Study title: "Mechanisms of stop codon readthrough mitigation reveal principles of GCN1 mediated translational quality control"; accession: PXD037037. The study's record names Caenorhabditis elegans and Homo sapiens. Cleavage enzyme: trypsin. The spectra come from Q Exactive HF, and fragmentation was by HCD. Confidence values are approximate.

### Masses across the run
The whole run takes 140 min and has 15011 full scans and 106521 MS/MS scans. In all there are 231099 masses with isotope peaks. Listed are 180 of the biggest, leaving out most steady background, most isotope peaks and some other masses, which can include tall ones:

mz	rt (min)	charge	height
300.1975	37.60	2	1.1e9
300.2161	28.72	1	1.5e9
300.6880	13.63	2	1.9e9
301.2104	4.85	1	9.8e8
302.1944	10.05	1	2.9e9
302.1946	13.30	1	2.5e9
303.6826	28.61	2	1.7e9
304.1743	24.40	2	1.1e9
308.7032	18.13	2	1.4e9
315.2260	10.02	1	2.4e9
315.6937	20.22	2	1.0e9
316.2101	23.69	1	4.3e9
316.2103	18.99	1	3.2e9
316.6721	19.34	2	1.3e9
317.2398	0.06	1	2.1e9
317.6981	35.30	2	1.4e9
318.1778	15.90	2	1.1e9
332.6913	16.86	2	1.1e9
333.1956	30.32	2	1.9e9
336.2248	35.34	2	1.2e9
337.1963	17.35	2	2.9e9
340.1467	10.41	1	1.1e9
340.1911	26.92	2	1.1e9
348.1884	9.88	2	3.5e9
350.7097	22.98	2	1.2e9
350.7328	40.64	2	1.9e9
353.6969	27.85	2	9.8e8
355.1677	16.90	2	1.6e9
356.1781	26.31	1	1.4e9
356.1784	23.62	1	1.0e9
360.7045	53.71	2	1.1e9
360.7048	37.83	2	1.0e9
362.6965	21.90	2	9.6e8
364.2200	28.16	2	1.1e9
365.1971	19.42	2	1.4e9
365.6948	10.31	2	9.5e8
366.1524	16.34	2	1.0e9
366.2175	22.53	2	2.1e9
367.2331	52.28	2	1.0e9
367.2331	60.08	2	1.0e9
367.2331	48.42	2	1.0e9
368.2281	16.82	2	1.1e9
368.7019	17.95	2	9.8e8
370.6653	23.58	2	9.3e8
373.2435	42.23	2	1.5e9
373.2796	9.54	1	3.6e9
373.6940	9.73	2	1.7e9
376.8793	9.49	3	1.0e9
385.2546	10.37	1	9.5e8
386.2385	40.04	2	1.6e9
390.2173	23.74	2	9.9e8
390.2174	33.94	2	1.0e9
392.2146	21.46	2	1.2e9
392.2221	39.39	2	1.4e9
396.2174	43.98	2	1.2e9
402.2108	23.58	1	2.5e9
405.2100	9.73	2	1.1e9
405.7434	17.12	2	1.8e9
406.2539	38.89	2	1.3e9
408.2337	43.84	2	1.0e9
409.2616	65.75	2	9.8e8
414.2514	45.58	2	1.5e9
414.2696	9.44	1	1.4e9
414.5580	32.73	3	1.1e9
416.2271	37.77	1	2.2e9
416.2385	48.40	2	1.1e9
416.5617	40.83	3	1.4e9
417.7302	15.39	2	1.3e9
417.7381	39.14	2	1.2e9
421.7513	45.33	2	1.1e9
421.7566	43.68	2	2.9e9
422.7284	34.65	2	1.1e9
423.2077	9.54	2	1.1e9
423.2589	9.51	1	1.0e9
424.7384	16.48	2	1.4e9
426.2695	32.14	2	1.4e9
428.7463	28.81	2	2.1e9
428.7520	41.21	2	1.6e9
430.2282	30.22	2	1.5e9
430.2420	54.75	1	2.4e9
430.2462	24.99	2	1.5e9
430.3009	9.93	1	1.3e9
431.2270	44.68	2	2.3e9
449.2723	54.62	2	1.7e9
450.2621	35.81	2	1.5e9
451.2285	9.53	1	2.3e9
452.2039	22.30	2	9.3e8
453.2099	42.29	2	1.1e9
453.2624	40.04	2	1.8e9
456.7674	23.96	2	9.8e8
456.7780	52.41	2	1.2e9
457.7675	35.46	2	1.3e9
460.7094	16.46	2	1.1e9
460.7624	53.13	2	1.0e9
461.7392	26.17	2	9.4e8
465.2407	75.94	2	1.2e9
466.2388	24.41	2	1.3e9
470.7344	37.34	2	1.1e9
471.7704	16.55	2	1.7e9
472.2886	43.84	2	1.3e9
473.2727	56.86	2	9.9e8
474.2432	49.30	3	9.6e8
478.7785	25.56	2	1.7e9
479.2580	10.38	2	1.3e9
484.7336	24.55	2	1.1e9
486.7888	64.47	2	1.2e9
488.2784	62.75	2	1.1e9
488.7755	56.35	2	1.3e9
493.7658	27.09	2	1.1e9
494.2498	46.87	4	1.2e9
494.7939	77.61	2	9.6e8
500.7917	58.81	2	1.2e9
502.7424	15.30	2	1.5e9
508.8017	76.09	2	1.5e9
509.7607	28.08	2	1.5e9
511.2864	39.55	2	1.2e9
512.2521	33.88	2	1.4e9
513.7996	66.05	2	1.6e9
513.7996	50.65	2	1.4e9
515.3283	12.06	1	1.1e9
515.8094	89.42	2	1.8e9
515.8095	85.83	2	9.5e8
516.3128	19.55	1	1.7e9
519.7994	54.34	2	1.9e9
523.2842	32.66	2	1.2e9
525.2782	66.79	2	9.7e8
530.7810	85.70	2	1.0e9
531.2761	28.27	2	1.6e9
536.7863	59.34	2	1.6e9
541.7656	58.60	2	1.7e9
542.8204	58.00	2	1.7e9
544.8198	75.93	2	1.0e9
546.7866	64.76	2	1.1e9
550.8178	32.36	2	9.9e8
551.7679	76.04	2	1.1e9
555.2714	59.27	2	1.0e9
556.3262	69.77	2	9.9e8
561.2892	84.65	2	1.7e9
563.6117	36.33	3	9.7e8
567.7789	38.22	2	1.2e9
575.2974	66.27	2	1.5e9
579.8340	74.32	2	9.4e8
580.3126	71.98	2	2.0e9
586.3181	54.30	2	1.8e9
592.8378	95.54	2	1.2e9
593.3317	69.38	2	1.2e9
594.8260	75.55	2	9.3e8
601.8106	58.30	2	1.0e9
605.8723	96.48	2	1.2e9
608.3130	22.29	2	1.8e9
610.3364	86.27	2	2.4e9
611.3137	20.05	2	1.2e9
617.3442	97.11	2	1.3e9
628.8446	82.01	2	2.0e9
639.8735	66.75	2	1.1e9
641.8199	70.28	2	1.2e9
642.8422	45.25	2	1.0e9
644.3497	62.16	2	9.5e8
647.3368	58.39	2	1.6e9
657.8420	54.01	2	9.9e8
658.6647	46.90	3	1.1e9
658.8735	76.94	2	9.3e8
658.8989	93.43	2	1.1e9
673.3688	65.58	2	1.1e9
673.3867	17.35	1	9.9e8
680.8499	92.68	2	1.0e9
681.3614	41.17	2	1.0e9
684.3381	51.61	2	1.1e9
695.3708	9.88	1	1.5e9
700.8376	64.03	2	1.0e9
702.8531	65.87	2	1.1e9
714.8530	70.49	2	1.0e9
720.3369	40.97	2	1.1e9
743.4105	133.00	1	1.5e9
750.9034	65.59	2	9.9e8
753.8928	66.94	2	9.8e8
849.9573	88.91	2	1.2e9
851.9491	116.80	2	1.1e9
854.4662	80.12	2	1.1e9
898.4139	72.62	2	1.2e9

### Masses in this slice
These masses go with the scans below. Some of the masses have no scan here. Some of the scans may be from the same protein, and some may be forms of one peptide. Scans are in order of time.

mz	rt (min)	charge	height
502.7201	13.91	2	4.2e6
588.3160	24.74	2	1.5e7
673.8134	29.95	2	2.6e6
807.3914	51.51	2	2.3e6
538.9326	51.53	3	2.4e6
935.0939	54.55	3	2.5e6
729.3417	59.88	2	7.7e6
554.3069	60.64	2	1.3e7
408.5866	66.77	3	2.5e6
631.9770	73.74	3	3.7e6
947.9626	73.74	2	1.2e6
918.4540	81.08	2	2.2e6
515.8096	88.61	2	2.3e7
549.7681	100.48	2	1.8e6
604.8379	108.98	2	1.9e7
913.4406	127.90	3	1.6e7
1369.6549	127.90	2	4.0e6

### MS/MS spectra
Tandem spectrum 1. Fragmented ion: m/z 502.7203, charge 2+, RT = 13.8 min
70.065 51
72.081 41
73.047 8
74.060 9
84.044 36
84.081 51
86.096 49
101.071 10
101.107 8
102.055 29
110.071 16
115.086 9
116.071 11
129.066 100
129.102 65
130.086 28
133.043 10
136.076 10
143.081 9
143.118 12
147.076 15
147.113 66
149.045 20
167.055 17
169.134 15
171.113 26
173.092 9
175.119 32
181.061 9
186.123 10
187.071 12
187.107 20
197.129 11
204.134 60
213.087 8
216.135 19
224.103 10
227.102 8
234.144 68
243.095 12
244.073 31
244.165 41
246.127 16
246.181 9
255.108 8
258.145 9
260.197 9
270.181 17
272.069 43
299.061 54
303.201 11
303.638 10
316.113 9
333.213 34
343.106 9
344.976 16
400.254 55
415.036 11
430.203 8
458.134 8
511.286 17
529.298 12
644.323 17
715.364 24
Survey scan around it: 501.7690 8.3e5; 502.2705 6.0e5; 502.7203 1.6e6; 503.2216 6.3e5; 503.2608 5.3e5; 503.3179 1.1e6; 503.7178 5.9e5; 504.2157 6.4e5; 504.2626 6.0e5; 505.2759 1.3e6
Peptide call: EC(cam)ADEPVGK
Chance of being right: 0.99
Other candidates: nothing close
Source protein: Golgi apparatus protein 1 (GLG1, Q92896, Homo sapiens)
Fragment assignments: 147.113 (y1) | 129.102 (y1-H2O) | 204.134 (y2) | 400.254 (y4) | 70.065 (immonium P) | 84.081 (immonium K-NH3) | 272.069 (b2-H2O) | 72.081 (immonium V) | 84.044 (immonium E-H2O) | 102.055 (a1) | 130.086 (y1-NH3) | 715.364 (y7) | 187.107 (y2-NH3) | 511.286 (y5-H2O) | 644.323 (y6) | 529.298 (y5) | 303.201 (y3) | 186.123 (y2-H2O) | 133.043 (immonium C(cam)) | 343.106 (b3-H2O) | 316.113 (internal-ADE) | 101.107 (immonium K) | 458.134 (b4-H2O)

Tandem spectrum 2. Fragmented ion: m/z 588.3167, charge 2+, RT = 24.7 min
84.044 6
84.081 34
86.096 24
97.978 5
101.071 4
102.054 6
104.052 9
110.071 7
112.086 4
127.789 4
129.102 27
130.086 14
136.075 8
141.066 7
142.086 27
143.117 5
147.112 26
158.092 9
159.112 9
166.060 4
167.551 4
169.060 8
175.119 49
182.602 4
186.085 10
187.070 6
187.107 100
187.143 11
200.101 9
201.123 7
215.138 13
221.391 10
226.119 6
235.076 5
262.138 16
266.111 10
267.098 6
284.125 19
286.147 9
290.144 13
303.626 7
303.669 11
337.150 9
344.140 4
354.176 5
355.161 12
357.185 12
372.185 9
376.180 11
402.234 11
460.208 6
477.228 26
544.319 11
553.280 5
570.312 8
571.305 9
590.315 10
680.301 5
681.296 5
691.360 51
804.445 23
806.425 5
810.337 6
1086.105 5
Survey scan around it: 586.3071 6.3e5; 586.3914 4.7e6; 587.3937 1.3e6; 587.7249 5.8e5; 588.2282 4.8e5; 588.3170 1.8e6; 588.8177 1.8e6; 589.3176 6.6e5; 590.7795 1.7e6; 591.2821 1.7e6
Peptide call: ENKITITNDK
Chance of being right: 0.99
Other candidates: nothing close
Source protein: Heat shock cognate 71 kDa protein (HSPA8, P11142, Homo sapiens) (or a close relative)
Fragment assignments: 691.360 (y6) | 84.081 (immonium K-NH3) | 129.102 (y1-H2O) | 477.228 (y4) | 147.112 (y1) | 86.096 (immonium L/I) | 804.445 (y7) | 262.138 (y2) | 130.086 (y1-NH3) | 355.161 (b3-NH3) | 376.180 (y3) | 590.315 (y5) | 372.185 (b3) | 460.208 (y4-NH3) | 84.044 (immonium E-H2O) | 102.054 (a1) | 354.176 (b3-H2O)

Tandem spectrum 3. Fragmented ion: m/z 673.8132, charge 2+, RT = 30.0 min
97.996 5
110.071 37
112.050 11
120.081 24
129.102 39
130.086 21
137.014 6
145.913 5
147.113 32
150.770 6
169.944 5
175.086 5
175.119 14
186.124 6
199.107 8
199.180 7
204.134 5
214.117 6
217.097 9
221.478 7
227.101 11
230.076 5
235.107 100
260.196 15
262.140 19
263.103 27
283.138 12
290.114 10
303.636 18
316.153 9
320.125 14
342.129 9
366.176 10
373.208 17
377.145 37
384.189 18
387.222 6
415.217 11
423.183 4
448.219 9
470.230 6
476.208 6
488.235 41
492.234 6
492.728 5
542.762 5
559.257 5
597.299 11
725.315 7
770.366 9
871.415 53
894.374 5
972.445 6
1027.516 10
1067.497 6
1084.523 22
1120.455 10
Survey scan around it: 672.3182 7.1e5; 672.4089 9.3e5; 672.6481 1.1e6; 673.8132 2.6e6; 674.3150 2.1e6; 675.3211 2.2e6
Peptide call: DFGGVTN(-nh3)GKPEDK
Chance of being right: 0.70
Other candidates: none of these 0.30
Source protein: Complex I assembly factor ACAD9, mitochondrial (ACAD9, Q9H845, Homo sapiens), if the peptide is right
Fragment assignments: 235.107 (a2) | 871.415 (y8) | 488.235 (y4) | 129.102 (y1-H2O) | 377.145 (b4) | 147.113 (y1) | 263.103 (b2) | 120.081 (immonium F) | 1084.523 (y11) | 130.086 (y1-NH3) | 262.140 (y2) | 384.189 (internal-TN(-nh3)GK) | 320.125 (b3) | 283.138 (internal-N(-nh3)GK) | 227.101 (internal-PE) | 1027.516 (y10) | 448.219 (a5) | 342.129 (internal-PED) | 770.366 (y7) | 199.107 (internal-PE-CO) | 470.230 (y4-H2O) | 186.124 (internal-GK) | 476.208 (b5) | 214.117 (internal-GGV) | 542.762 (y11++) | 559.257 (b6-H2O)

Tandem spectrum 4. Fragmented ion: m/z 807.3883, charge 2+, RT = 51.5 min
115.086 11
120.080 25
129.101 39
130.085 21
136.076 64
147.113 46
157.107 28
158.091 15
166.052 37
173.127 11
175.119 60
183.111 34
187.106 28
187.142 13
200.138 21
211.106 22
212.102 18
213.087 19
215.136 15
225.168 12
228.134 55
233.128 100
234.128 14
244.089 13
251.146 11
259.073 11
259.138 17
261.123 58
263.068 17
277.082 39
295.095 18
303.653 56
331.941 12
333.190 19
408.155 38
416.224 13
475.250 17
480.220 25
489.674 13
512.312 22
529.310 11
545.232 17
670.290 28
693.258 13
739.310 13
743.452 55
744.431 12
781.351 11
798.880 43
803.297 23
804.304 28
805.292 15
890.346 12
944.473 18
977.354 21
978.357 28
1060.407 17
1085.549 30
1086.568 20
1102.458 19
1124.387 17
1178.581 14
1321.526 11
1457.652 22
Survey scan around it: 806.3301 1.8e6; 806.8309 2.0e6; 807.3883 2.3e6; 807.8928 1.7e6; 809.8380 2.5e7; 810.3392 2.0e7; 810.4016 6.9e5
Peptide call: RLIEMTAEYAC(cam)TR
Chance of being right: 0.90
Other candidates: nothing close
Source protein: Complex I assembly factor ACAD9, mitochondrial (ACAD9, Q9H845, Homo sapiens)
Fragment assignments: 136.076 (immonium Y) | 175.119 (y1) | 798.880 (precursor-NH3++) | 157.107 (y1-H2O) | 670.290 (y5) | 512.312 (b4) | 1457.652 (y12) | 1102.458 (y9) | 944.473 (b8) | 259.138 (y2-NH3) | 158.091 (y1-NH3) | 1178.581 (b10)

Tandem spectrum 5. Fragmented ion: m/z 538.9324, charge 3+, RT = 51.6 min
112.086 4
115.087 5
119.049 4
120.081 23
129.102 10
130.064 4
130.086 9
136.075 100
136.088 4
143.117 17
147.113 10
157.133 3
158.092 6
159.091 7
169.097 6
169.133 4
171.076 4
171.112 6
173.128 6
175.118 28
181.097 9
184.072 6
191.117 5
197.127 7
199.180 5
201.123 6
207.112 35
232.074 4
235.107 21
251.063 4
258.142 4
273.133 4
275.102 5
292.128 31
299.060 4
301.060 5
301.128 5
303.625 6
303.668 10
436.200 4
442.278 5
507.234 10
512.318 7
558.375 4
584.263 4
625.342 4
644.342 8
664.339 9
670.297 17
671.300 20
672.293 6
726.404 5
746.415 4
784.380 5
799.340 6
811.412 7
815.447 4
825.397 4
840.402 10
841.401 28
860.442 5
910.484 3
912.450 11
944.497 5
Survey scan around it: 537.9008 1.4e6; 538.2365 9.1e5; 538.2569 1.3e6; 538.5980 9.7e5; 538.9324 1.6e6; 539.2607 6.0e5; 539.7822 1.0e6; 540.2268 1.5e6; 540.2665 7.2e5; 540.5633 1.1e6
Peptide call: RLIEMTAEYAC(cam)TR via the M+1 peak
Chance of being right: 0.99
Other candidates: nothing close
Source protein: Complex I assembly factor ACAD9, mitochondrial (ACAD9, Q9H845, Homo sapiens)
Fragment assignments: 136.075 (immonium Y) | 175.118 (y1) | 671.300 (y5 M+1) | 670.297 (y5) | 507.234 (y4) | 512.318 (b4) | 799.340 (y6) | 158.092 (y1-NH3) | 436.200 (y3) | 815.447 (b7) | 625.342 (b5-H2O) | 112.086 (immonium R-NH3)

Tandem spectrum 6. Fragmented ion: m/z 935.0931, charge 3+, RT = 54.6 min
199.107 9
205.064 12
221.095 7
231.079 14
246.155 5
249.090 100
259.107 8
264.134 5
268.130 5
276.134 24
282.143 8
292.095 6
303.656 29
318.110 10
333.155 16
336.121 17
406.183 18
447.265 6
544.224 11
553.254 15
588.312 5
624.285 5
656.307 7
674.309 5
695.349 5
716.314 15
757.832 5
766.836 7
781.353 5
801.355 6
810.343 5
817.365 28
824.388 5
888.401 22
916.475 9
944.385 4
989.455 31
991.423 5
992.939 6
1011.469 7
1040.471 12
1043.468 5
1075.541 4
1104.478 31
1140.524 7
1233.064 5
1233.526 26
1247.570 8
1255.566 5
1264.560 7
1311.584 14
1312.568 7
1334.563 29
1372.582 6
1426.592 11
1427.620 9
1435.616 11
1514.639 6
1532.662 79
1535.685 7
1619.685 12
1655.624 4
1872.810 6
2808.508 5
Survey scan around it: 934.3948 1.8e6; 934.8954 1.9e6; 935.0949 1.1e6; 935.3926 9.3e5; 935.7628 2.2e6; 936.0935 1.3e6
Peptide call: FQGASNLTLSETQN(deam)GDVSEETM(ox)GSRK
Chance of being right: 0.75
Other candidates: none of these 0.25
Source protein: ATP-dependent RNA helicase DDX18 (DDX18, Q9NVP1, Homo sapiens), if the peptide is right
Fragment assignments: 1532.662 (b15-NH3) | 276.134 (b2) | 333.155 (b3) | 1311.584 (y12) | 1040.471 (y9) | 1426.592 (y13) | 259.107 (b2-NH3) | 1011.469 (y19-CH4SO++) | 1264.560 (y24++) | 656.307 (y12++) | 292.095 (internal-M(ox)GS) | 992.939 (y18++) | 447.265 (y4) | 1043.468 (y19++) | 1255.566 (y24-H2O++) | 695.349 (y6) | 824.388 (y7) | 1075.541 (y10-CH4SO)

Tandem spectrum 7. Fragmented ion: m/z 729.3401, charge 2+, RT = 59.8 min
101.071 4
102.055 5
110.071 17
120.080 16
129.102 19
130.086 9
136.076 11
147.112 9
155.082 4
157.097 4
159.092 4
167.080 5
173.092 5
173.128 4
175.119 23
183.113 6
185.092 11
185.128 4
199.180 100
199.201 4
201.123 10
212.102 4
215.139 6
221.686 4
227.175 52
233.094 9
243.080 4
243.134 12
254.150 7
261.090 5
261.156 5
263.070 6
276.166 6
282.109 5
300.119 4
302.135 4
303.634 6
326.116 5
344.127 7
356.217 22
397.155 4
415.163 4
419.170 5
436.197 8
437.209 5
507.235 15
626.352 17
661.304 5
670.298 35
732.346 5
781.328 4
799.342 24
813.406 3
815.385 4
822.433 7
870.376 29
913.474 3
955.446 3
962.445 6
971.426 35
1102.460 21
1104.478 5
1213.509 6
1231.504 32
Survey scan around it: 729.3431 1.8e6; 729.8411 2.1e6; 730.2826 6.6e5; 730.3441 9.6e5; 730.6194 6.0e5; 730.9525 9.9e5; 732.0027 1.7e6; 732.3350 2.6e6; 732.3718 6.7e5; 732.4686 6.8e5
Compared with scan 4, this peptide measures about 156.10 Da lighter. The peaks in common include scan 4's y1, y5 and y9. Moved by the same mass: scan 4's b4 to 356.217 (b3 here).
Peptide call: LIEMTAEYAC(cam)TR
Chance of being right: 0.99
Other candidates: nothing close
Source protein: Complex I assembly factor ACAD9, mitochondrial (ACAD9, Q9H845, Homo sapiens)
Fragment assignments: 199.180 (a2) | 227.175 (b2) | 670.298 (y5) | 971.426 (y8) | 1231.504 (y10) | 870.376 (y7) | 799.342 (y6) | 175.119 (y1) | 356.217 (b3) | 1102.460 (y9) | 507.235 (y4) | 243.134 (internal-IE) | 136.076 (immonium Y) | 233.094 (internal-MT) | 436.197 (y3) | 215.139 (internal-IE-CO) | 276.166 (y2) | 102.055 (immonium E) | 419.170 (y3-NH3) | 261.090 (internal-EM) | 173.092 (internal-TA) | 243.080 (internal-EM-H2O) | 302.135 (internal-TAE) | 781.328 (y6-H2O) | 155.082 (internal-TA-H2O)

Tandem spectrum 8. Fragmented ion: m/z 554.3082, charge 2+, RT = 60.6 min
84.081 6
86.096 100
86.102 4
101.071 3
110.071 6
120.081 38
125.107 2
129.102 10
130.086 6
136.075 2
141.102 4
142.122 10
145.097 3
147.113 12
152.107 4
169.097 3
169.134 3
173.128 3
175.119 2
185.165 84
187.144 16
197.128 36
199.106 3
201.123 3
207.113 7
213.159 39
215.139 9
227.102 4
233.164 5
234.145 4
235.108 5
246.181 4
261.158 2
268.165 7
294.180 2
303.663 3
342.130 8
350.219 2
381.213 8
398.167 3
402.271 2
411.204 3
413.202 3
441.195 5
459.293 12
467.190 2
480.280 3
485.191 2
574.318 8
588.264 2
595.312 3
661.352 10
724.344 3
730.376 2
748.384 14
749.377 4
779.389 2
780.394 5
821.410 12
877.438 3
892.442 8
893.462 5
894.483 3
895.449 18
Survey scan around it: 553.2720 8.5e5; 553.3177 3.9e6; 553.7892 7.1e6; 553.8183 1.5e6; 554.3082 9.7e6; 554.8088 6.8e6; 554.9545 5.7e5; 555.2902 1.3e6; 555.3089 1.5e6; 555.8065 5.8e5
Peptide call: none found

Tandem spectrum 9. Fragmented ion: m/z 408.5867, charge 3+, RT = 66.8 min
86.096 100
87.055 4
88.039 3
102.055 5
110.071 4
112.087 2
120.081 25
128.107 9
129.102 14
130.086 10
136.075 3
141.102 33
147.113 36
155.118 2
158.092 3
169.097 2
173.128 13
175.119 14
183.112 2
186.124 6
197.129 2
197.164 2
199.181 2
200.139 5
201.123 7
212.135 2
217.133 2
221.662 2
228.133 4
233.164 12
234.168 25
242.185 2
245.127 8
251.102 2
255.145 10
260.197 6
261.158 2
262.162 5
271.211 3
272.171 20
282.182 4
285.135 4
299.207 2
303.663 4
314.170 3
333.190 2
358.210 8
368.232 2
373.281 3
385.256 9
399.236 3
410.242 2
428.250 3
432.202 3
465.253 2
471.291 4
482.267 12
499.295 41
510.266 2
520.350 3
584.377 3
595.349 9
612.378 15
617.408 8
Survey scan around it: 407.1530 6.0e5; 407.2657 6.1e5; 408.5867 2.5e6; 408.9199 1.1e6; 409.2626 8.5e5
Peptide call: K(cam)IEALLNLPR
Chance of being right: 0.75
Other candidates: (cam)-KIEALLNLPR 0.15
Source protein: Complex I assembly factor TIMMDC1, mitochondrial (TIMMDC1, Q9NPL8, Homo sapiens)
Fragment assignments under the best match: 86.096 (immonium L/I) | 141.102 (b2-H2O++) | 272.171 (y2) | 612.378 (b5) | 175.119 (y1) | 482.267 (b4-NH3) | 255.145 (y2-NH3) | 595.349 (b5-NH3) | 385.256 (y3) | 200.139 (internal-LN-CO) | 102.055 (immonium E) | 87.055 (immonium N) | 228.133 (internal-LN) | 282.182 (b2-NH3) | 584.377 (a5) | 428.250 (b3) | 158.092 (y1-NH3) | 271.211 (a2) | 314.170 (internal-IEA) | 112.087 (immonium R-NH3) | 368.232 (y3-NH3) | 299.207 (b2) | 410.242 (b3-H2O)

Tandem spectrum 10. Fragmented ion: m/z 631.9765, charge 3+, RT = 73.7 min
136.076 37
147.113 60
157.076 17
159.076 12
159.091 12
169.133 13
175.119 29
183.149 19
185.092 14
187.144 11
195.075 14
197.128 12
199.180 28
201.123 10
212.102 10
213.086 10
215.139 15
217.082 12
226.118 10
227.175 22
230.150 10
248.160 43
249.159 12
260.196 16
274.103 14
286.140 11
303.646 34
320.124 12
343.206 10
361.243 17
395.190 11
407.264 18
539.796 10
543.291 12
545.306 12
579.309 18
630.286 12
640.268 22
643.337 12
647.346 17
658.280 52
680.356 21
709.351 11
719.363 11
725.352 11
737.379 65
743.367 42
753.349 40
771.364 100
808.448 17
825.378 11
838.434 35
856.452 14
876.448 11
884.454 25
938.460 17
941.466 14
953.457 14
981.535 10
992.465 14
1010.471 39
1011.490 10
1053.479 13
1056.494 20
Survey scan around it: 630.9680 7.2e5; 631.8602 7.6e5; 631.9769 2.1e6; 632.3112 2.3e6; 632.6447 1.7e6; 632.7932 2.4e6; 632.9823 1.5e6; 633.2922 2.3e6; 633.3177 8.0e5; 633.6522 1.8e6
Peptide call: EGDREALLGDTGTGDFLK
Chance of being right: 0.99
Other candidates: nothing close
Source protein: Acetyl-coenzyme A transporter 1 (SLC33A1, O00400, Homo sapiens)
Fragment assignments: 771.364 (b7) | 737.379 (y7) | 147.113 (y1) | 658.280 (b6) | 743.367 (a7) | 753.349 (b7-H2O) | 1010.471 (y10) | 838.434 (y8) | 199.180 (internal-LL-CO) | 884.454 (b8) | 227.175 (internal-LL) | 640.268 (b6-H2O) | 680.356 (y6) | 1056.494 (b10) | 579.309 (y5) | 407.264 (y3) | 260.196 (y2) | 274.103 (a3) | 992.465 (y10-H2O) | 953.457 (y9) | 856.452 (a8) | 941.466 (b9) | 217.082 (internal-DT) | 320.124 (internal-GDF) | 159.076 (a2) | 630.286 (a6) | 286.140 (internal-LGD) | 719.363 (y7-H2O)

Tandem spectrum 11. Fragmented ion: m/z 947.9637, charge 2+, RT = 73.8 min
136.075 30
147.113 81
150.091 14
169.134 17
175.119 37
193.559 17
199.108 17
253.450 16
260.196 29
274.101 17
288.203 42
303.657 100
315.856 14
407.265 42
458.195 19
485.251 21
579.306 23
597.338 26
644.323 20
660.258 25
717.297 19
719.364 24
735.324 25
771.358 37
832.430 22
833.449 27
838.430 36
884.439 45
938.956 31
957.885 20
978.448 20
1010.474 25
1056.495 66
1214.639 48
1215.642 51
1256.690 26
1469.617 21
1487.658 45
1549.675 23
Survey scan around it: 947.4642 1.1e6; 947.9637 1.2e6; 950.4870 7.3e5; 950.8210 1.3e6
Peptide call: EGDREALLGDTGTGDFLK via the M+1 peak
Chance of being right: 0.90
Other candidates: nothing close
Source protein: Acetyl-coenzyme A transporter 1 (SLC33A1, O00400, Homo sapiens)
Fragment assignments: 147.113 (y1) | 1056.495 (b10) | 884.439 (b8) | 1487.658 (b15) | 407.265 (y3) | 771.358 (b7) | 838.430 (y8) | 938.956 (precursor-NH3++) | 260.196 (y2) | 1010.474 (y10) | 735.324 (b15-H2O++) | 719.364 (y7-H2O) | 579.306 (y5) | 458.195 (b4) | 274.101 (a3)

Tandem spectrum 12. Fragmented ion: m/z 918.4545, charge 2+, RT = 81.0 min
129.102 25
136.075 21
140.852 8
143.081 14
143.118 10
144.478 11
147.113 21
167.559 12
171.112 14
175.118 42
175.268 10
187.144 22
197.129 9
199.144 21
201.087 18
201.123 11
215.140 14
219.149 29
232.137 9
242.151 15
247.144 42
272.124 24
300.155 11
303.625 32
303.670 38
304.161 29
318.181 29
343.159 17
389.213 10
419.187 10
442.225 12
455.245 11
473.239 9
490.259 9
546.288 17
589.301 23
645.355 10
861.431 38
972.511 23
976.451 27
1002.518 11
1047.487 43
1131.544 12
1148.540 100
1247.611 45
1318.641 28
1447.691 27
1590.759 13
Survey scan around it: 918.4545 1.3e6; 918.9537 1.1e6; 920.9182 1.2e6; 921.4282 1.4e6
Peptide call: VFAAEAVTADSEVLEER
Chance of being right: 0.99
Other candidates: nothing close
Source protein: Complex I assembly factor TIMMDC1, mitochondrial (TIMMDC1, Q9NPL8, Homo sapiens)
Fragment assignments: 1148.540 (y10) | 1247.611 (y11) | 1047.487 (y9) | 175.118 (y1) | 247.144 (b2) | 861.431 (y7) | 219.149 (a2) | 304.161 (y2) | 318.181 (b3) | 1318.641 (y12) | 1447.691 (y13) | 976.451 (y8) | 272.124 (internal-AAE) | 589.301 (b6) | 201.087 (internal-AE) | 343.159 (internal-AAEA) | 546.288 (y4) | 143.081 (internal-AA) | 171.112 (internal-AV) | 300.155 (internal-EAV) | 201.123 (internal-VT) | 143.118 (internal-AV-CO) | 389.213 (b4) | 645.355 (y5)

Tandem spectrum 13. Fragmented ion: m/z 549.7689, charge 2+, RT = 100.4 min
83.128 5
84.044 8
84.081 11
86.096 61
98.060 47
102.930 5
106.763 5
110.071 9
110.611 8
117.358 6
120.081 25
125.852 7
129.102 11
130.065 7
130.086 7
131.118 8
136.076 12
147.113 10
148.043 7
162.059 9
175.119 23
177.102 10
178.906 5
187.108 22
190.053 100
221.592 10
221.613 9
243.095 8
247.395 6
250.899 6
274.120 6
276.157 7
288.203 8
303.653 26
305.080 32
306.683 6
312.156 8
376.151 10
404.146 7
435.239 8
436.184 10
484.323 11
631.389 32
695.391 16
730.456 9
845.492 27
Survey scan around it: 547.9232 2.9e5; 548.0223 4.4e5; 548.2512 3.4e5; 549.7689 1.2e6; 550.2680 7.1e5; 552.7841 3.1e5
Peptide call: (ac)-M(ox)DVFLM(ox)IR
Chance of being right: 0.99
Other candidates: nothing close
Source protein: Elongin-B (ELOB, Q15370, Homo sapiens)
Fragment assignments: 190.053 (b1) | 86.096 (immonium L/I) | 305.080 (b2) | 631.389 (y5-CH4SO) | 845.492 (y7-CH4SO) | 120.081 (immonium F) | 175.119 (y1) | 695.391 (y5) | 484.323 (y4-CH4SO) | 376.151 (a3) | 730.456 (y6-CH4SO) | 162.059 (a1) | 288.203 (y2) | 435.239 (y3) | 404.146 (b3)

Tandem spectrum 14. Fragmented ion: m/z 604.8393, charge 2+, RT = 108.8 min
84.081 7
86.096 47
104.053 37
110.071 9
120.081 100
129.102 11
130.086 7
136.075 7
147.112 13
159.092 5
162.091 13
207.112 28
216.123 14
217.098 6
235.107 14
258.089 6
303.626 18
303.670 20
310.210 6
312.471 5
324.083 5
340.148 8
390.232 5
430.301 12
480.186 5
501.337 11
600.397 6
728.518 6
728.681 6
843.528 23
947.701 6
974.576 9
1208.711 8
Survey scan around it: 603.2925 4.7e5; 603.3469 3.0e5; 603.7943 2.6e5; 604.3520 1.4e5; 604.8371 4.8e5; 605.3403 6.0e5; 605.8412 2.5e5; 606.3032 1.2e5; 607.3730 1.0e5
Peptide call: FSMGSVVAGLLK
Chance of being right: 0.99
Other candidates: nothing close
Source protein: Complex I assembly factor ACAD9, mitochondrial (ACAD9, Q9H845, Homo sapiens)
Fragment assignments: 120.081 (immonium F) | 86.096 (immonium L/I) | 104.053 (immonium M) | 207.112 (a2) | 843.528 (y9) | 235.107 (b2) | 147.112 (y1) | 430.301 (y4) | 501.337 (y5) | 129.102 (y1-H2O) | 84.081 (immonium K-NH3) | 130.086 (y1-NH3) | 217.098 (b2-H2O)

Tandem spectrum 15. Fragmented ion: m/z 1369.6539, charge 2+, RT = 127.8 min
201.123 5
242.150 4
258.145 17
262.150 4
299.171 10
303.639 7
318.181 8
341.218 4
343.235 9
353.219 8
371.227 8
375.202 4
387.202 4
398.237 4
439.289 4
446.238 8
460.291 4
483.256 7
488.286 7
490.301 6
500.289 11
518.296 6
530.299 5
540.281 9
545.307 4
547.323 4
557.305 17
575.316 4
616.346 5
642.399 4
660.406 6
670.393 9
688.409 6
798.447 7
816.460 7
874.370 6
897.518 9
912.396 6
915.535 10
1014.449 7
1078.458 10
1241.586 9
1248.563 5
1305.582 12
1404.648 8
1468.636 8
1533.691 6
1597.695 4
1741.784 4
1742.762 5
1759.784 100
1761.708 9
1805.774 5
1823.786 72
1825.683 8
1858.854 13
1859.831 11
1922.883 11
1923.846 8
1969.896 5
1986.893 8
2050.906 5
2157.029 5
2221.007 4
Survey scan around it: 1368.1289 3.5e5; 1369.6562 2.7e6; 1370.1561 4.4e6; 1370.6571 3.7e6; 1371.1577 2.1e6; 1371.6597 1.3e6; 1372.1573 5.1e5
Peptide call: SLGLFGLQVPEEYGGLGFSNTM(ox)YSR
Chance of being right: 0.99
Other candidates: nothing close
Source protein: Complex I assembly factor ACAD9, mitochondrial (ACAD9, Q9H845, Homo sapiens)
Fragment assignments: 1759.784 (y16-CH4SO) | 1823.786 (y16) | 557.305 (b6-H2O) | 258.145 (b3) | 1858.854 (y17-CH4SO) | 1305.582 (y12) | 500.289 (b5-H2O) | 1922.883 (y17) | 1078.458 (y9) | 915.535 (b9) | 299.171 (internal-GLQ) | 1241.586 (y12-CH4SO) | 897.518 (b9-H2O) | 343.235 (a4) | 670.393 (b7-H2O) | 353.219 (b4-H2O) | 446.238 (internal-FGLQ) | 318.181 (internal-GLF) | 1404.648 (y13-CH4SO) | 1468.636 (y13) | 371.227 (b4) | 816.460 (b8) | 798.447 (b8-H2O) | 874.370 (y7) | 688.409 (b7) | 912.396 (y16++) | 518.296 (b5) | 1533.691 (y14-CH4SO) | 490.301 (a5) | 660.406 (a7) | 2157.029 (y20-CH4SO) | 2050.906 (y18) | 1248.563 (y11) | 201.123 (b2) | 1805.774 (y16-H2O) | 242.150 (internal-LQ) | 575.316 (b6) | 547.323 (a6) | 2221.007 (y20) | 1597.695 (y14) | 262.150 (y2) | 375.202 (internal-GLFG) | 398.237 (internal-GLQV) | 341.218 (internal-LQV)

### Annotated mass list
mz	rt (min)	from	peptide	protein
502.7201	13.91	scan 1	EC(cam)ADEPVGK	GLG1
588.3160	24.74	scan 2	ENKITITNDK	HSPA8 (or a close relative)
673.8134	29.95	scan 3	DFGGVTN(-nh3)GKPEDK (uncertain)	ACAD9, if the peptide is right
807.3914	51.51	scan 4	RLIEMTAEYAC(cam)TR	ACAD9
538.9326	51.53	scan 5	RLIEMTAEYAC(cam)TR via the M+1 peak	ACAD9
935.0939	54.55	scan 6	FQGASNLTLSETQN(deam)GDVSEETM(ox)GSRK (uncertain)	DDX18, if the peptide is right
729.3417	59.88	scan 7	LIEMTAEYAC(cam)TR	ACAD9
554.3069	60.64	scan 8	unassigned	-
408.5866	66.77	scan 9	K(cam)IEALLNLPR (site uncertain)	TIMMDC1
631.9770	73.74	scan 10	EGDREALLGDTGTGDFLK	SLC33A1
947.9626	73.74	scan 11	EGDREALLGDTGTGDFLK via the M+1 peak	SLC33A1
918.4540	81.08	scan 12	VFAAEAVTADSEVLEER	TIMMDC1
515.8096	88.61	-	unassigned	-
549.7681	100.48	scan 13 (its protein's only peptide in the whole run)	(ac)-M(ox)DVFLM(ox)IR	ELOB (rests on one peptide)
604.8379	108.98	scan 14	FSMGSVVAGLLK	ACAD9
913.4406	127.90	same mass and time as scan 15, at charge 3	SLGLFGLQVPEEYGGLGFSNTM(ox)YSR	ACAD9
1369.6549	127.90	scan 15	SLGLFGLQVPEEYGGLGFSNTM(ox)YSR	ACAD9

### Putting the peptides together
- Scans 4, 5, 7, 14 and 15: 4 peptides of Complex I assembly factor ACAD9, mitochondrial (ACAD9, Q9H845, Homo sapiens). These scans cover residues 103-127 and 305-329 of its 621 residues. Scan 3 may belong here too.
- Scans 9 and 12: 2 peptides of Complex I assembly factor TIMMDC1, mitochondrial (TIMMDC1, Q9NPL8, Homo sapiens). These scans cover residues 22-38 and 265-274 of its 285 residues.